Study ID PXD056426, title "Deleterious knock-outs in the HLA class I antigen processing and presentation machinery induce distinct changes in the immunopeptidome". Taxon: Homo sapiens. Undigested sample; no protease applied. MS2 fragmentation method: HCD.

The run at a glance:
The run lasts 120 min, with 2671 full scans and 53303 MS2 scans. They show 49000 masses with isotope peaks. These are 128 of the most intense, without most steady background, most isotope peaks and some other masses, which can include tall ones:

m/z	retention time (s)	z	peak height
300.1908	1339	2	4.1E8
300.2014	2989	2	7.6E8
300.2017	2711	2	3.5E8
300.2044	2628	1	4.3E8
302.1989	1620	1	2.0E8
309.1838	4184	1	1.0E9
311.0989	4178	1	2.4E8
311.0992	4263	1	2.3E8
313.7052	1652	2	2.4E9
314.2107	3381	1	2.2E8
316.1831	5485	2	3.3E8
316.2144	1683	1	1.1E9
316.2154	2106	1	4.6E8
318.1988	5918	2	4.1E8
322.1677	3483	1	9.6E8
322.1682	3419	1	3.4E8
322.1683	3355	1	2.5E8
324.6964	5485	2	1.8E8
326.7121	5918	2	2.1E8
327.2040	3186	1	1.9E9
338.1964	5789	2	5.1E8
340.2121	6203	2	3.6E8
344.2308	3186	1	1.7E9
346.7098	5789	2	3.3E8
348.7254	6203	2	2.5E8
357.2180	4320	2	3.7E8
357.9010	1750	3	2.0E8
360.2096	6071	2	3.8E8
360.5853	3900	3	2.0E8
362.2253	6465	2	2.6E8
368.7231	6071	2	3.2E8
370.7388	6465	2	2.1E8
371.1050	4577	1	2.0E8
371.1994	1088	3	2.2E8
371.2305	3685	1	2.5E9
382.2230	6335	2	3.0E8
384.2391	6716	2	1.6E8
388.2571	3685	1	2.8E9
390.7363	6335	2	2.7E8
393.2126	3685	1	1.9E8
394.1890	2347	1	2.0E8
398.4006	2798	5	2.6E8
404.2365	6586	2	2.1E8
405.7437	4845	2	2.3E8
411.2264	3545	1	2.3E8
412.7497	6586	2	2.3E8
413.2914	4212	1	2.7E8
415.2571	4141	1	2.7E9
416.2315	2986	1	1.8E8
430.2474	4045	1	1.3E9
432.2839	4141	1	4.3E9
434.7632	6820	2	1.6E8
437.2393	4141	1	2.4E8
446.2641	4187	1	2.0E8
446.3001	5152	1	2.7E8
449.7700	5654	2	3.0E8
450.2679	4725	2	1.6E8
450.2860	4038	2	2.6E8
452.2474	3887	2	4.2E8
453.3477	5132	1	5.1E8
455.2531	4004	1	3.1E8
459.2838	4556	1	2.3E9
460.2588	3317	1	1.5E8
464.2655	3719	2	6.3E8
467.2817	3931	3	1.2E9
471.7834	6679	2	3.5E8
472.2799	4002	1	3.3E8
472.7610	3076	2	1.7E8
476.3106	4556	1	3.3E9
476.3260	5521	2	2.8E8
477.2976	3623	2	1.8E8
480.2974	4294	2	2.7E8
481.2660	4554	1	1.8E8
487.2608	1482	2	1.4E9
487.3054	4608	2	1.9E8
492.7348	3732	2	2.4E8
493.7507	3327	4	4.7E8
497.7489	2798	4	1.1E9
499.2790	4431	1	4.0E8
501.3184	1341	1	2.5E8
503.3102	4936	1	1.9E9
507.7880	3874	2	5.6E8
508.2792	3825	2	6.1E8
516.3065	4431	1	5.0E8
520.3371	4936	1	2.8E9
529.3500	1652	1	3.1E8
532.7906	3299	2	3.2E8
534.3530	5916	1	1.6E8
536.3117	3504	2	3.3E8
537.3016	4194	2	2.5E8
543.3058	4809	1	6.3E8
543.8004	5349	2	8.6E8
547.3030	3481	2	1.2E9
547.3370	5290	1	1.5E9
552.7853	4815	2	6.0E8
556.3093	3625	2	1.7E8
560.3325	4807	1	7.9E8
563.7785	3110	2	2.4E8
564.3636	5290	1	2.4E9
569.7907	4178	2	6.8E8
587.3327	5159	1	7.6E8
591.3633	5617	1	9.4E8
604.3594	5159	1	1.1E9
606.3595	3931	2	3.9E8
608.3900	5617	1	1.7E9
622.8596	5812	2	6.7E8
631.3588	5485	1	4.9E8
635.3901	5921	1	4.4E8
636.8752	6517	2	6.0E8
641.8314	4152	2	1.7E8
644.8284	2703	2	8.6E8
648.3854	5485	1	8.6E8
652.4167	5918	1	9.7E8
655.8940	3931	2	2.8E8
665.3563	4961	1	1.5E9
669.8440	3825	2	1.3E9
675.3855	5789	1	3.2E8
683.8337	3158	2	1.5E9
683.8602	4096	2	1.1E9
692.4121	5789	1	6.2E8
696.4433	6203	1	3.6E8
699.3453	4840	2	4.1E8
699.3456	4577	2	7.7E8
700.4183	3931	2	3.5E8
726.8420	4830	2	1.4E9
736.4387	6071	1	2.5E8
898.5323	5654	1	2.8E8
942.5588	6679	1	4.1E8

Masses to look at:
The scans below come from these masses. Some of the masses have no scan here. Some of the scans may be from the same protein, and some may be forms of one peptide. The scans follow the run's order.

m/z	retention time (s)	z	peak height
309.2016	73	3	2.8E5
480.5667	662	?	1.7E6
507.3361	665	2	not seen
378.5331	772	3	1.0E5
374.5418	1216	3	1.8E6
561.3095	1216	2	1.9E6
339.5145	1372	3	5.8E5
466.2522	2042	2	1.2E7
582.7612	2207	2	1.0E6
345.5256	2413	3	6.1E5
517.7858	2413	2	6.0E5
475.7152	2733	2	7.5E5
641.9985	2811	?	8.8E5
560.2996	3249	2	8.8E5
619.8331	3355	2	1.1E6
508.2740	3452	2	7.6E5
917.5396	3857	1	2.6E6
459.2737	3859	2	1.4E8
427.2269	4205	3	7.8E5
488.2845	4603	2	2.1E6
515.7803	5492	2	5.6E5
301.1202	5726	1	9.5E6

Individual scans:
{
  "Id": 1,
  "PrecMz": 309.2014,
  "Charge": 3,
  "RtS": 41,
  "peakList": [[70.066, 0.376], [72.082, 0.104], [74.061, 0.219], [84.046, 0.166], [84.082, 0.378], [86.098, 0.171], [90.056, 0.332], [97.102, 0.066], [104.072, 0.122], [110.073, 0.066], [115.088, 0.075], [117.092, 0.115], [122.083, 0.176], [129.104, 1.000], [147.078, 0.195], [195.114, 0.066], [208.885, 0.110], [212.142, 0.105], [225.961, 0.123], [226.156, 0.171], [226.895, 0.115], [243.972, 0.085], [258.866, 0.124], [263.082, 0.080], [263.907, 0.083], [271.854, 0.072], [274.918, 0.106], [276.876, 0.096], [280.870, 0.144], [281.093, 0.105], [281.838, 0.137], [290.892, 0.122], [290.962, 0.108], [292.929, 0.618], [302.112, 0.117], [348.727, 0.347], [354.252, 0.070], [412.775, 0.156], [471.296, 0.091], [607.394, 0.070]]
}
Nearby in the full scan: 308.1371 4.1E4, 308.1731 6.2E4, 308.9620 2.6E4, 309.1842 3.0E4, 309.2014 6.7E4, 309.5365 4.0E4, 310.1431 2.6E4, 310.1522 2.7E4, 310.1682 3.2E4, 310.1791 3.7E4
Annotation: y1 = 90.056, y2 = 147.078, y5 = 471.296, y7 2+ = 348.727, y8 2+ = 412.775, b2-H2O = 212.142, a1 = 74.061, internal KPK = 354.252, internal PKKPVG = 607.394, imm. P = 70.066, imm. V = 72.082, imm. K-NH3 = 84.082
Top hit: TKPKKPVGA 99%
Source protein: Histone H1.2 (H1-2, P16403)

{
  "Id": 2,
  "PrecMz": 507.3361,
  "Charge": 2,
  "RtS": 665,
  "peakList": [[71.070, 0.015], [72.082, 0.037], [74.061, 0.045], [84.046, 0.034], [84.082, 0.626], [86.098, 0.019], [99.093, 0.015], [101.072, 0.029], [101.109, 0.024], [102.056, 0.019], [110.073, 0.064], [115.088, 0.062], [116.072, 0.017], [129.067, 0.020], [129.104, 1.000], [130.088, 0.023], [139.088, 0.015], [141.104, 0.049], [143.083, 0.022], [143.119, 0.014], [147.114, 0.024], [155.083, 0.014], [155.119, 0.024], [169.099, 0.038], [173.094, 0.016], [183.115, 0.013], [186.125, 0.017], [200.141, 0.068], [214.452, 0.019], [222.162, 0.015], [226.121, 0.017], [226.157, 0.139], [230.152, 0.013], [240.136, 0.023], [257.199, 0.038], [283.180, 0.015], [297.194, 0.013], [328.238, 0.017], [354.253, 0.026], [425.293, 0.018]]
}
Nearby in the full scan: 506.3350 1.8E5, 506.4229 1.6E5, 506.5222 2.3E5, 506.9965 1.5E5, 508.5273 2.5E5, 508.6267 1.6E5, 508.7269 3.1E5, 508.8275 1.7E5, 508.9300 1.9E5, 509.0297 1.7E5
Annotation: no assignments
Top hit: not identified

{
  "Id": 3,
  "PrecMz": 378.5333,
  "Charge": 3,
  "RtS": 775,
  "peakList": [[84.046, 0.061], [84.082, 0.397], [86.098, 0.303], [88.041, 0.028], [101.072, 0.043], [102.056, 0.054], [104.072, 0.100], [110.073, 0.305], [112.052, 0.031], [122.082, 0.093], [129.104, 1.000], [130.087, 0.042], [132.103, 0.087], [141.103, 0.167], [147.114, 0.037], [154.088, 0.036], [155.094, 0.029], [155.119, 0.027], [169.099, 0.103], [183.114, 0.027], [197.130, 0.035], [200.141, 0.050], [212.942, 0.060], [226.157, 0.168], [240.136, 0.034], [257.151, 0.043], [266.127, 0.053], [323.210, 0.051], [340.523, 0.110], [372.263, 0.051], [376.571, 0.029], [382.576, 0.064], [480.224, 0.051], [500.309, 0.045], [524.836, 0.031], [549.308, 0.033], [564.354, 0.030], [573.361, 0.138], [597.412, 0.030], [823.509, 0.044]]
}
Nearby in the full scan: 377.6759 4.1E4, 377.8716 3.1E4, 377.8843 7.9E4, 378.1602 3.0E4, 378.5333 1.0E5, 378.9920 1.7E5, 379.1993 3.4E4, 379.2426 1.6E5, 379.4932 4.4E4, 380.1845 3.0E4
Annotation: y1 = 132.103, b2 = 266.127, b4 = 480.224, imm. E-H2O = 84.046, imm. K-NH3 = 84.082, imm. L/I = 86.098, imm. D = 88.041, imm. Q = 101.072, imm. E = 102.056, imm. H = 110.073
Top hit: HQVDHQKEL 90%
Source protein: Protein Spindly (SPDL1, Q96EA4)

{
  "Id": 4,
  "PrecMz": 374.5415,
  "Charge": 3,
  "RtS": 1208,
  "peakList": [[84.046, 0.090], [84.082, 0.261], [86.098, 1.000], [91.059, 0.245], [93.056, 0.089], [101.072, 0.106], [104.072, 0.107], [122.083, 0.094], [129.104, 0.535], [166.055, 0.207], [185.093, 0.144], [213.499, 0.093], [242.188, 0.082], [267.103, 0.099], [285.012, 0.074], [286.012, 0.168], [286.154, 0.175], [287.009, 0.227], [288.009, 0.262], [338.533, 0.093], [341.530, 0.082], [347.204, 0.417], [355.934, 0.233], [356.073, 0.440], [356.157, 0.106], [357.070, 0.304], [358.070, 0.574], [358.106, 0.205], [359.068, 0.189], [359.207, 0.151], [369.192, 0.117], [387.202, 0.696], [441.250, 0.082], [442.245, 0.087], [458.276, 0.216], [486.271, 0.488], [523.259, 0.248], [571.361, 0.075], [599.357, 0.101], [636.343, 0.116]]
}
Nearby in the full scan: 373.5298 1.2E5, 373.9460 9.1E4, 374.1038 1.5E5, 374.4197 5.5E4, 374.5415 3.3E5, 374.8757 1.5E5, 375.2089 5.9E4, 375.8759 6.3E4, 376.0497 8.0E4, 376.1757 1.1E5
Annotation: y1 = 166.055, y2 = 267.103, y4 = 523.259, y5 = 636.343, b2 = 286.154, b3 = 387.202, b4 = 486.271, b5 = 599.357, b3-H2O = 369.192, a3 = 359.207, a4 = 458.276, a5 = 571.361, imm. E-H2O = 84.046, imm. K-NH3 = 84.082, imm. L/I = 86.098, imm. Q = 101.072
Top hit: RETVIKQTM(+15.99) 99%
Source protein: Translation machinery-associated protein 16 (TMA16, Q96EY4)

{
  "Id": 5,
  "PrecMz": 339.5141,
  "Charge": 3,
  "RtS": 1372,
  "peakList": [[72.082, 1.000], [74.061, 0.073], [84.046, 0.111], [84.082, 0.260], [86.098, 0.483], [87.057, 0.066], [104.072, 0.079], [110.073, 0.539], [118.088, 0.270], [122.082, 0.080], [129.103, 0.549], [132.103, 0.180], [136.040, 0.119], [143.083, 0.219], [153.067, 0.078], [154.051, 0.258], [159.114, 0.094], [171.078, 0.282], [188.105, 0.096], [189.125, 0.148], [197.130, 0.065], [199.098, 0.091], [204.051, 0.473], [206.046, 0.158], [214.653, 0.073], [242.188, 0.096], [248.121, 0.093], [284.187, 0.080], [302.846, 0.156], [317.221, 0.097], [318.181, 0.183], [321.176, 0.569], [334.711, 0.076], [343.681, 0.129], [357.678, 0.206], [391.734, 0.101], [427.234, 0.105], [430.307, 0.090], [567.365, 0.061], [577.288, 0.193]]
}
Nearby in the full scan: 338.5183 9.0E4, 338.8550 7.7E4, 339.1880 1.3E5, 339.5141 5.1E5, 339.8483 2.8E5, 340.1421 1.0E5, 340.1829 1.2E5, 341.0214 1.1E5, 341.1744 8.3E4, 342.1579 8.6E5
Annotation: y1 = 118.088, y2 = 189.125, y3 = 317.221, y3 2+ = 159.114, y4 = 430.307, y5 = 567.365, y5 2+ = 284.187, y6 2+ = 334.711, y7 2+ = 391.734, b2-CH4SO = 171.078, prec-CH4SO 3+ = 318.181, imm. V = 72.082, imm. T = 74.061, imm. K-NH3 = 84.082, imm. L/I = 86.098, imm. N = 87.057, imm. H = 110.073
Top hit: SM(+15.99)NTHLKAV 99%
Source protein: Small nuclear ribonucleoprotein Sm D1 (SNRPD1, P62314)

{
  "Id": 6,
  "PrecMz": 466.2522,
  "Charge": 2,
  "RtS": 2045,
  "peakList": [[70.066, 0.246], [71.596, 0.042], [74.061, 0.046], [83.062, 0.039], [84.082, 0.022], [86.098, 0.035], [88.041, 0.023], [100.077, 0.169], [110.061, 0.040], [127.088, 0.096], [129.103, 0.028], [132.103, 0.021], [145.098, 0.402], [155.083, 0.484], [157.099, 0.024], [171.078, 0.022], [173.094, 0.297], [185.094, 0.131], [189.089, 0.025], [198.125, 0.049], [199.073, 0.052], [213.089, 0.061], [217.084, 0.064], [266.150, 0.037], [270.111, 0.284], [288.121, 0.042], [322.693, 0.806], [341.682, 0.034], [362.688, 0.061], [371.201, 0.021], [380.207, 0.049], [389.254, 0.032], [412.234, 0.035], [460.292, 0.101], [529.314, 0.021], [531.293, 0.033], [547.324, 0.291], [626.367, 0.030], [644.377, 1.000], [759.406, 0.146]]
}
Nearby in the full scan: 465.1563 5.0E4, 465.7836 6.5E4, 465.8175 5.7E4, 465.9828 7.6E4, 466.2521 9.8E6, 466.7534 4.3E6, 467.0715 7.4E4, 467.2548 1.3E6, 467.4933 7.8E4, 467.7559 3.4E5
Annotation: y1 = 132.103, y3 = 389.254, y4 = 460.292, y5 = 547.324, y6 = 644.377, y6 2+ = 322.693, y7 = 759.406, y7 2+ = 380.207, b2 = 173.094, b3 = 288.121, y5-H2O = 529.314, y6-H2O = 626.367, y7-H2O 2+ = 371.201, b2-H2O = 155.083, b3-H2O = 270.111, a2 = 145.098, internal PS-CO = 157.099, internal PS = 185.094, internal TD-CO = 189.089, internal TD-H2O = 199.073, internal DP = 213.089, internal TD = 217.084, internal PSAR = 412.234, imm. P = 70.066, imm. T = 74.061, imm. L/I = 86.098, imm. D = 88.041
Top hit: ATDPSARTL 99%
Source protein: Asparagine synthetase [glutamine-hydrolyzing] (ASNS, P08243)

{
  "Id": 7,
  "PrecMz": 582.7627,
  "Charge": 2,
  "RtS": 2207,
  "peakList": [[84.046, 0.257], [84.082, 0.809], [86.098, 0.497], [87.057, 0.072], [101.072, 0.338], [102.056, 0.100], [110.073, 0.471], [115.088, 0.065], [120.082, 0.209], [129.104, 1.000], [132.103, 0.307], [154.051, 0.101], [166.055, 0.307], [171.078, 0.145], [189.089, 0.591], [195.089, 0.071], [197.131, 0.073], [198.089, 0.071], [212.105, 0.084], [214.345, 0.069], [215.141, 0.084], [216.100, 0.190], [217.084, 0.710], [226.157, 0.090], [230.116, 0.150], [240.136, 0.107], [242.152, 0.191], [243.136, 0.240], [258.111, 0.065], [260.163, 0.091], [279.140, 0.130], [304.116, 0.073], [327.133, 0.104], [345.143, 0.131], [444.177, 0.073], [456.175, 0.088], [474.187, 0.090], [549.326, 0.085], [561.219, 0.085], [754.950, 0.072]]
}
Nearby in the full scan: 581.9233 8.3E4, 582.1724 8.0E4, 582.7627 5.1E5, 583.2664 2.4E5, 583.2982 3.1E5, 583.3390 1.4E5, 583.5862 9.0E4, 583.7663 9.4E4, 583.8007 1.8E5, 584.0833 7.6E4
Annotation: y1 = 132.103, y2 = 260.163, b2 = 217.084, b3 = 304.116, b5 = 561.219, y2-H2O = 242.152, y2-NH3 = 243.136, a2 = 189.089, internal ESQ-H2O = 327.133, internal ESQ = 345.143, internal ESQE = 474.187, imm. E-H2O = 84.046, imm. L/I = 86.098, imm. N = 87.057, imm. Q = 101.072, imm. E = 102.056
Top hit: SESQEENTQL 99%
Source protein: 1-phosphatidylinositol 4,5-bisphosphate phosphodiesterase beta-3 (PLCB3, Q01970)

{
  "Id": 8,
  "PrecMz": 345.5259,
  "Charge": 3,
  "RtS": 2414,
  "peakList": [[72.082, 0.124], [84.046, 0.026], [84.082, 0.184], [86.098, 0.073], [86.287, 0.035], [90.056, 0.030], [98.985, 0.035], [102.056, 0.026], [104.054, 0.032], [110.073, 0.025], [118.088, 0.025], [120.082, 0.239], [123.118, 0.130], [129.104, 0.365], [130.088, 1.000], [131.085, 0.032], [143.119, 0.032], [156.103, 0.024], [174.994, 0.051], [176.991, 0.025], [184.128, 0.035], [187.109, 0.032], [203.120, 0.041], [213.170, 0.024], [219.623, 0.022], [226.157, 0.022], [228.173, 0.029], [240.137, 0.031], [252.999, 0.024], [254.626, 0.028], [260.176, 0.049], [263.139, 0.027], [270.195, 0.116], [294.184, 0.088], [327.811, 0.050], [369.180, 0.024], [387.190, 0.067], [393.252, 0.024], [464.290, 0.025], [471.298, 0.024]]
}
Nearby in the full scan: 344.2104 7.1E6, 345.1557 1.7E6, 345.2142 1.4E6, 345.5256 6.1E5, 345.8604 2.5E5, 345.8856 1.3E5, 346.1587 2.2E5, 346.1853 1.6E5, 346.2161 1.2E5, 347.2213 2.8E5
Annotation: y2 = 294.184, y3 = 393.252, y4 = 464.290, b3 = 387.190, b2-H2O = 240.137, b3-H2O = 369.180, imm. V = 72.082, imm. E-H2O = 84.046, imm. K-NH3 = 84.082, imm. E = 102.056, imm. F = 120.082
Top hit: KEEPSAVKF 99%
Source protein: Proliferation marker protein Ki-67 (MKI67, P46013)

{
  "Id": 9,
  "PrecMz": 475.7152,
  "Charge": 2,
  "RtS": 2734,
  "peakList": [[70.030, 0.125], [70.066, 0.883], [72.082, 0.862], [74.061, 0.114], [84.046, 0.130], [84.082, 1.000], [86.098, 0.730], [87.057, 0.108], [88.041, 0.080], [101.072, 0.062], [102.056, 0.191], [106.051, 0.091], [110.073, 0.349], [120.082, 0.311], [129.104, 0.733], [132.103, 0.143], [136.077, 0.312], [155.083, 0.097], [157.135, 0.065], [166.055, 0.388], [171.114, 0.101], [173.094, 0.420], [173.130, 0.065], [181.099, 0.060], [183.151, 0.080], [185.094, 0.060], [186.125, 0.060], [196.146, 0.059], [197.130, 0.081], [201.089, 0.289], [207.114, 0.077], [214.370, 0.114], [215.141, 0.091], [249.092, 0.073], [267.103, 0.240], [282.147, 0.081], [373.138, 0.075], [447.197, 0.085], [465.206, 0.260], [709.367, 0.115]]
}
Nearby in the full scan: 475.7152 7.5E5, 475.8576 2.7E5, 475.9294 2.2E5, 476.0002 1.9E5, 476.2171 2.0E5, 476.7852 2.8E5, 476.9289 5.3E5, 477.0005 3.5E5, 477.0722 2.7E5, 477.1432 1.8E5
Annotation: y1 = 166.055, y2 = 267.103, y4 = 465.206, b2 = 201.089, b4 = 373.138, y2-H2O = 249.092, y4-H2O = 447.197, a2 = 173.094, imm. P = 70.066, imm. T = 74.061, imm. E-H2O = 84.046, imm. L/I = 86.098, imm. D = 88.041, imm. E = 102.056
Top hit: AEGDLPTTM(+15.99) 95%
Source protein: ATP-dependent RNA helicase A (DHX9, Q08211)

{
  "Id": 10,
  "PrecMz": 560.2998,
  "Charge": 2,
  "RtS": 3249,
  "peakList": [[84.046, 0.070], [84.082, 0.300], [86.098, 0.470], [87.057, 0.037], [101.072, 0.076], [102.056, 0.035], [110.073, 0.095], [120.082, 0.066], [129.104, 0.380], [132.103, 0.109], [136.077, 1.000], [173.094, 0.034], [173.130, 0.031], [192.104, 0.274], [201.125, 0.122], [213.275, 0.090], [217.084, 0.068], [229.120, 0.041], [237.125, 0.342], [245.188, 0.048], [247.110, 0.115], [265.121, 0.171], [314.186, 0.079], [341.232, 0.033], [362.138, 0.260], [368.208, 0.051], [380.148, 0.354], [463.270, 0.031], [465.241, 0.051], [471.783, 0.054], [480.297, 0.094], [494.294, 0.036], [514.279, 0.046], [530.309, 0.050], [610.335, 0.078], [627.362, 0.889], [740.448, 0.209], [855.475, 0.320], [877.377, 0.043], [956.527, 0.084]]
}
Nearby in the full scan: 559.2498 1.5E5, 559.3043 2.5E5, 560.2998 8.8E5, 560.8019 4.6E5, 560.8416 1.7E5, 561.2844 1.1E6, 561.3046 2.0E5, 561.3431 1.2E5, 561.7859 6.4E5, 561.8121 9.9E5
Annotation: y1 = 132.103, y4 = 530.309, y5 = 627.362, y5 2+ = 314.186, y6 = 740.448, y7 = 855.475, y8 = 956.527, b2 = 265.121, b3 = 380.148, y5-NH3 = 610.335, b2-H2O = 247.110, b3-H2O = 362.138, a2 = 237.125, internal DL-CO = 201.125, internal TD = 217.084, internal DL = 229.120, internal PNR = 368.208, imm. Q-NH3 = 84.046, imm. L/I = 86.098, imm. N = 87.057, imm. Q = 101.072, imm. Y = 136.077
Top hit: YTDLPNRQL 99%
Source protein: Phosphoacetylglucosamine mutase (PGM3, O95394)

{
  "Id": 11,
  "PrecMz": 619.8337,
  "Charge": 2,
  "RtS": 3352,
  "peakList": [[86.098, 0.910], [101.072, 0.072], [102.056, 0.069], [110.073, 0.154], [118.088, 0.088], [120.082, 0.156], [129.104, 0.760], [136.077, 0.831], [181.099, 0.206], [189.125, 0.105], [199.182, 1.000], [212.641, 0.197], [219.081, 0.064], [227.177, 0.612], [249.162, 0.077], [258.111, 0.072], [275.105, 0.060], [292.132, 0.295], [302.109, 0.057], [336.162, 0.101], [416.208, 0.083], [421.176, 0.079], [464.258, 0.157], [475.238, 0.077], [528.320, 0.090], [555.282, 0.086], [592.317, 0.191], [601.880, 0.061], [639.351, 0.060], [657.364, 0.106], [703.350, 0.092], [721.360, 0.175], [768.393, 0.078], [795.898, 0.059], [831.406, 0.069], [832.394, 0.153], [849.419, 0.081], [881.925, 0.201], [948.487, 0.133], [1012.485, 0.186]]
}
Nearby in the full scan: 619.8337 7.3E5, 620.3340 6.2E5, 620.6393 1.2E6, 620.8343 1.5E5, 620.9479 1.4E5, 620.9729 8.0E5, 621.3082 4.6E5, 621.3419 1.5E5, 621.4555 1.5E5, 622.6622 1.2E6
Annotation: y1 = 118.088, y2 = 189.125, y3 = 336.162, y4 = 464.258, y6 = 592.317, y7 = 721.360, y8 = 849.419, y9 = 1012.485, b2 = 227.177, y6-CH4SO = 528.320, y7-CH4SO = 657.364, y7-H2O = 703.350, y8-H2O = 831.406, y8-NH3 = 832.394, y8-H2O 2+ = 416.208, y9-CH4SO = 948.487, a2 = 199.182, internal M(+15.99)A = 219.081, internal QE = 258.111, internal YQ = 292.132, internal YQE = 421.176, imm. L/I = 86.098, imm. Q = 101.072, imm. E = 102.056, imm. Y = 136.077
Top hit: LLYQEGAKM(+15.99)AV 99%
Source protein: Junction plakoglobin (JUP, P14923)

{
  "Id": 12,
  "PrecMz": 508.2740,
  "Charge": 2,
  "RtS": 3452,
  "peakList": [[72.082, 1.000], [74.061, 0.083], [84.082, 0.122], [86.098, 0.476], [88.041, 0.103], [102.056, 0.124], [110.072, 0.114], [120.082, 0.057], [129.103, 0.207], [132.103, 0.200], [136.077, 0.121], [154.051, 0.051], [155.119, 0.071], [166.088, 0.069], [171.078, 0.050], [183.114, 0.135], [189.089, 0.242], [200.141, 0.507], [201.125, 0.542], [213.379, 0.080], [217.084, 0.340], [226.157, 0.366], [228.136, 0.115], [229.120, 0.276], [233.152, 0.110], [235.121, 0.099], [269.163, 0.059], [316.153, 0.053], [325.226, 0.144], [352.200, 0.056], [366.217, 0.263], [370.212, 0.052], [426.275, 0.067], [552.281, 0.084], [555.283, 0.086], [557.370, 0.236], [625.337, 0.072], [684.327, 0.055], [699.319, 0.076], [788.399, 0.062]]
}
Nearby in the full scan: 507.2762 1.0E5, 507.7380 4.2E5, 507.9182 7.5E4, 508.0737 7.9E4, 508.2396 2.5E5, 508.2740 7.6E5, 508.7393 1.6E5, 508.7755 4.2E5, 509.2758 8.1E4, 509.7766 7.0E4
Annotation: y1 = 132.103, y2 = 233.152, y5 = 557.370, b2 = 229.120, b6 = 684.327, a2 = 201.125, a3 = 316.153, internal PK = 226.157, internal PKV = 325.226, internal PKVT = 426.275, imm. V = 72.082, imm. T = 74.061, imm. K-NH3 = 84.082, imm. L/I = 86.098, imm. D = 88.041, imm. E = 102.056
Top hit: VEDDPKVTL 99%
Source protein: T-box transcription factor TBX2 (TBX2, Q13207)

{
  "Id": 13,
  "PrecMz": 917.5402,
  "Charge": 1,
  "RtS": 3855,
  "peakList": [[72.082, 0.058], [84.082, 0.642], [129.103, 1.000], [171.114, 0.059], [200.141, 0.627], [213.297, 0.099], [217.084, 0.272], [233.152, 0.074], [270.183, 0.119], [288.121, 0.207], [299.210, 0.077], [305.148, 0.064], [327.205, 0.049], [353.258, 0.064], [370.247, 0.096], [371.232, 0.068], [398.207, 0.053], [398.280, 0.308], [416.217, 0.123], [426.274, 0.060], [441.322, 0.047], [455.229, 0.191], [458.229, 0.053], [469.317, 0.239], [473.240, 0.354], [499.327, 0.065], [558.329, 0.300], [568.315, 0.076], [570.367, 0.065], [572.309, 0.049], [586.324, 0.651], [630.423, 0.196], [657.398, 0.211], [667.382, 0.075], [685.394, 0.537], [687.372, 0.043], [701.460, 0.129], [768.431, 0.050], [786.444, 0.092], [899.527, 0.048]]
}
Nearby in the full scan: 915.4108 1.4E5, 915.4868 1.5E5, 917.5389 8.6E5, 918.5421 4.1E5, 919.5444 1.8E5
Annotation: y2 = 233.152, y6 = 630.423, y7 = 701.460, b2 = 217.084, b3 = 288.121, b4 = 416.217, b5 = 473.240, b6 = 586.324, b7 = 685.394, b8 = 786.444, b4-H2O = 398.207, b5-H2O = 455.229, b6-H2O = 568.315, b7-H2O = 667.382, b8-H2O = 768.431, a6 = 558.329, a7 = 657.398, prec-H2O = 899.527, internal GL = 171.114, internal AK = 200.141, internal GLV = 270.183, internal KGL = 299.210, internal AKGL = 370.247, internal GLVT = 371.232, internal KGLV = 398.280, imm. V = 72.082, imm. K-NH3 = 84.082
Top hit: SEAKGLVTL 99%
Source protein: Asparagine synthetase [glutamine-hydrolyzing] (ASNS, P08243)

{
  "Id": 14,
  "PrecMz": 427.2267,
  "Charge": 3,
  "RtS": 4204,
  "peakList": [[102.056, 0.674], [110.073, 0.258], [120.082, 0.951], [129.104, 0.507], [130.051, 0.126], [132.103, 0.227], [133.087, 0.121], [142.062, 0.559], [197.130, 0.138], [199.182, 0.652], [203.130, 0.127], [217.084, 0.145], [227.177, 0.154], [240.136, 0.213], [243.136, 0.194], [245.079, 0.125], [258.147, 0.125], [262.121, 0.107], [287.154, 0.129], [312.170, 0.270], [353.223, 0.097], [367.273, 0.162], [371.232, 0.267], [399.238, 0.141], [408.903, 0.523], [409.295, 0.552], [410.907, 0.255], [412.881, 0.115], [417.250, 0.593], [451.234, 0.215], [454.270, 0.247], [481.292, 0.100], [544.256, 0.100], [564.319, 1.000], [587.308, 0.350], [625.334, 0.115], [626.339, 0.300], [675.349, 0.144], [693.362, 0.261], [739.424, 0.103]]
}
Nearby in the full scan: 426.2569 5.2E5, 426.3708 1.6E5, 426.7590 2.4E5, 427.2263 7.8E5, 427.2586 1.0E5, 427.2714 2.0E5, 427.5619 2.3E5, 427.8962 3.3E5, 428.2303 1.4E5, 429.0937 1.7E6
Annotation: y1 = 132.103, y3 = 417.250, y4 = 564.319, y5 = 693.362, b2 = 258.147, b3 = 371.232, b5 = 587.308, y2-H2O = 243.136, y3-H2O = 399.238, y5-H2O = 675.349, b2-H2O = 240.136, b3-H2O = 353.223, b4-H2O = 454.270, internal TD = 217.084, internal DE = 245.079, imm. E = 102.056, imm. F = 120.082
Top hit: KELTDEFREL 99%
Source protein: Acyl-CoA (8-3)-desaturase (FADS1, O60427)

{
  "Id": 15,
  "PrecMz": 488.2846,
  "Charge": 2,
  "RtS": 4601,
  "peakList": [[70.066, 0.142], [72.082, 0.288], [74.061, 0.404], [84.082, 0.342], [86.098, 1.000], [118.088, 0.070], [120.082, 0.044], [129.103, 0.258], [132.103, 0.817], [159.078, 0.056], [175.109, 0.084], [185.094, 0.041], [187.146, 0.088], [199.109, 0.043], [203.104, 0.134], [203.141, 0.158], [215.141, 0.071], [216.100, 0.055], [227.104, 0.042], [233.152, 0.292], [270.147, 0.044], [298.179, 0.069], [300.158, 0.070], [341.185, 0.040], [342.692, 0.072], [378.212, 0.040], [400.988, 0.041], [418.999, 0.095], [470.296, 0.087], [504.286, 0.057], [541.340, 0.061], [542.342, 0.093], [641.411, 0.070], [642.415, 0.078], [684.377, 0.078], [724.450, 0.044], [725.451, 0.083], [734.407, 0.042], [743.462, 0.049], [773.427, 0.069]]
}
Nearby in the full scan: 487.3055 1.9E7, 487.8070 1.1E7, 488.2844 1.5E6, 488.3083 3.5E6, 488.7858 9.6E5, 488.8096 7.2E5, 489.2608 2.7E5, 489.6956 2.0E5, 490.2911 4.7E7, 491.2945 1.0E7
Annotation: y1 = 132.103, y2 = 203.141, b4 = 504.286, b7 = 773.427, b6-H2O = 684.377, b6-H2O 2+ = 342.692, b7-H2O 2+ = 378.212, internal PT = 199.109, internal PTA = 270.147, internal PTAA = 341.185, imm. P = 70.066, imm. V = 72.082, imm. T = 74.061, imm. K-NH3 = 84.082, imm. L/I = 86.098, imm. F = 120.082
Top hit: KEVFPTAAL 90%
Source protein: Pseudouridine-5'-phosphatase (PUDP, Q08623)

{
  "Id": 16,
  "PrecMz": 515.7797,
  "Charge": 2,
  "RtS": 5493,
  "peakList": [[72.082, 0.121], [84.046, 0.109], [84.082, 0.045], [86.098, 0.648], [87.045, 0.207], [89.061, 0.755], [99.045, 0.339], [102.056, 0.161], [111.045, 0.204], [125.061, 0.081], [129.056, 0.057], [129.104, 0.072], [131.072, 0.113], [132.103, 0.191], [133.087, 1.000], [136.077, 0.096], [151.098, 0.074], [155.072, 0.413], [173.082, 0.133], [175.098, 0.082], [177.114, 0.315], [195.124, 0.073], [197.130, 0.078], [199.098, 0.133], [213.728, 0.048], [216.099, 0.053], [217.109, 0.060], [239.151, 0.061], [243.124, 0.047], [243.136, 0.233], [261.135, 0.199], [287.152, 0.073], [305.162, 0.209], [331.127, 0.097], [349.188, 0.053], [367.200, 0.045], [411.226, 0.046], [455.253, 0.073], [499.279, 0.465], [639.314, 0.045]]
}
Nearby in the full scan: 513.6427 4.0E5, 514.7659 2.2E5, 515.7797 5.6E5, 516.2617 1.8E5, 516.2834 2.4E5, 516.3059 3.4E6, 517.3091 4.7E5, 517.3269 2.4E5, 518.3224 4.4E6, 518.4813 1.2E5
Annotation: y1 = 132.103, y2 = 261.135, y2-H2O = 243.136, b6-H2O = 639.314, imm. E-H2O = 84.046, imm. L/I = 86.098, imm. E = 102.056
Top hit: QETIGQIEL 90%
Source protein: Intermediate filament family orphan 2 (IFFO2, Q5TF58)

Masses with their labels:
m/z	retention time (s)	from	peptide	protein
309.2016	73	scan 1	TKPKKPVGA	H1-2
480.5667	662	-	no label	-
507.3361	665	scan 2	no label	-
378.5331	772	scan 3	HQVDHQKEL	SPDL1
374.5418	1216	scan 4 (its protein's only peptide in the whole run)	RETVIKQTM(+15.99)	TMA16 (rests on one peptide)
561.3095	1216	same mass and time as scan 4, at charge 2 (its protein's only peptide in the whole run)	RETVIKQTM(+15.99)	TMA16 (rests on one peptide)
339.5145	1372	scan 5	SM(+15.99)NTHLKAV	SNRPD1
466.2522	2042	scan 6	ATDPSARTL	ASNS
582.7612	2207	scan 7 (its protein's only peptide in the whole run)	SESQEENTQL	PLCB3 (rests on one peptide)
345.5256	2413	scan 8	KEEPSAVKF	MKI67
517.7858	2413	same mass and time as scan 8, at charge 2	KEEPSAVKF	MKI67
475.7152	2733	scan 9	AEGDLPTTM(+15.99)	DHX9
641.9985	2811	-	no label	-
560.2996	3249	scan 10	YTDLPNRQL	PGM3
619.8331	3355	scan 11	LLYQEGAKM(+15.99)AV	JUP
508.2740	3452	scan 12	VEDDPKVTL	TBX2
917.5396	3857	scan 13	SEAKGLVTL	ASNS
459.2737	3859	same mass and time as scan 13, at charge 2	SEAKGLVTL	ASNS
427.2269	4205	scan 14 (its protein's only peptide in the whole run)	KELTDEFREL	FADS1 (rests on one peptide)
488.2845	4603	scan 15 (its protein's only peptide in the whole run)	KEVFPTAAL	PUDP (rests on one peptide)
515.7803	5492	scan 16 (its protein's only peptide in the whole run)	QETIGQIEL	IFFO2 (rests on one peptide)
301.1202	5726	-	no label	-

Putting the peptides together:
- Scans 6 and 13: 2 peptides of Asparagine synthetase [glutamine-hydrolyzing] (ASNS, P08243). These scans cover residues 159-167 and 544-552 of its 561 residues.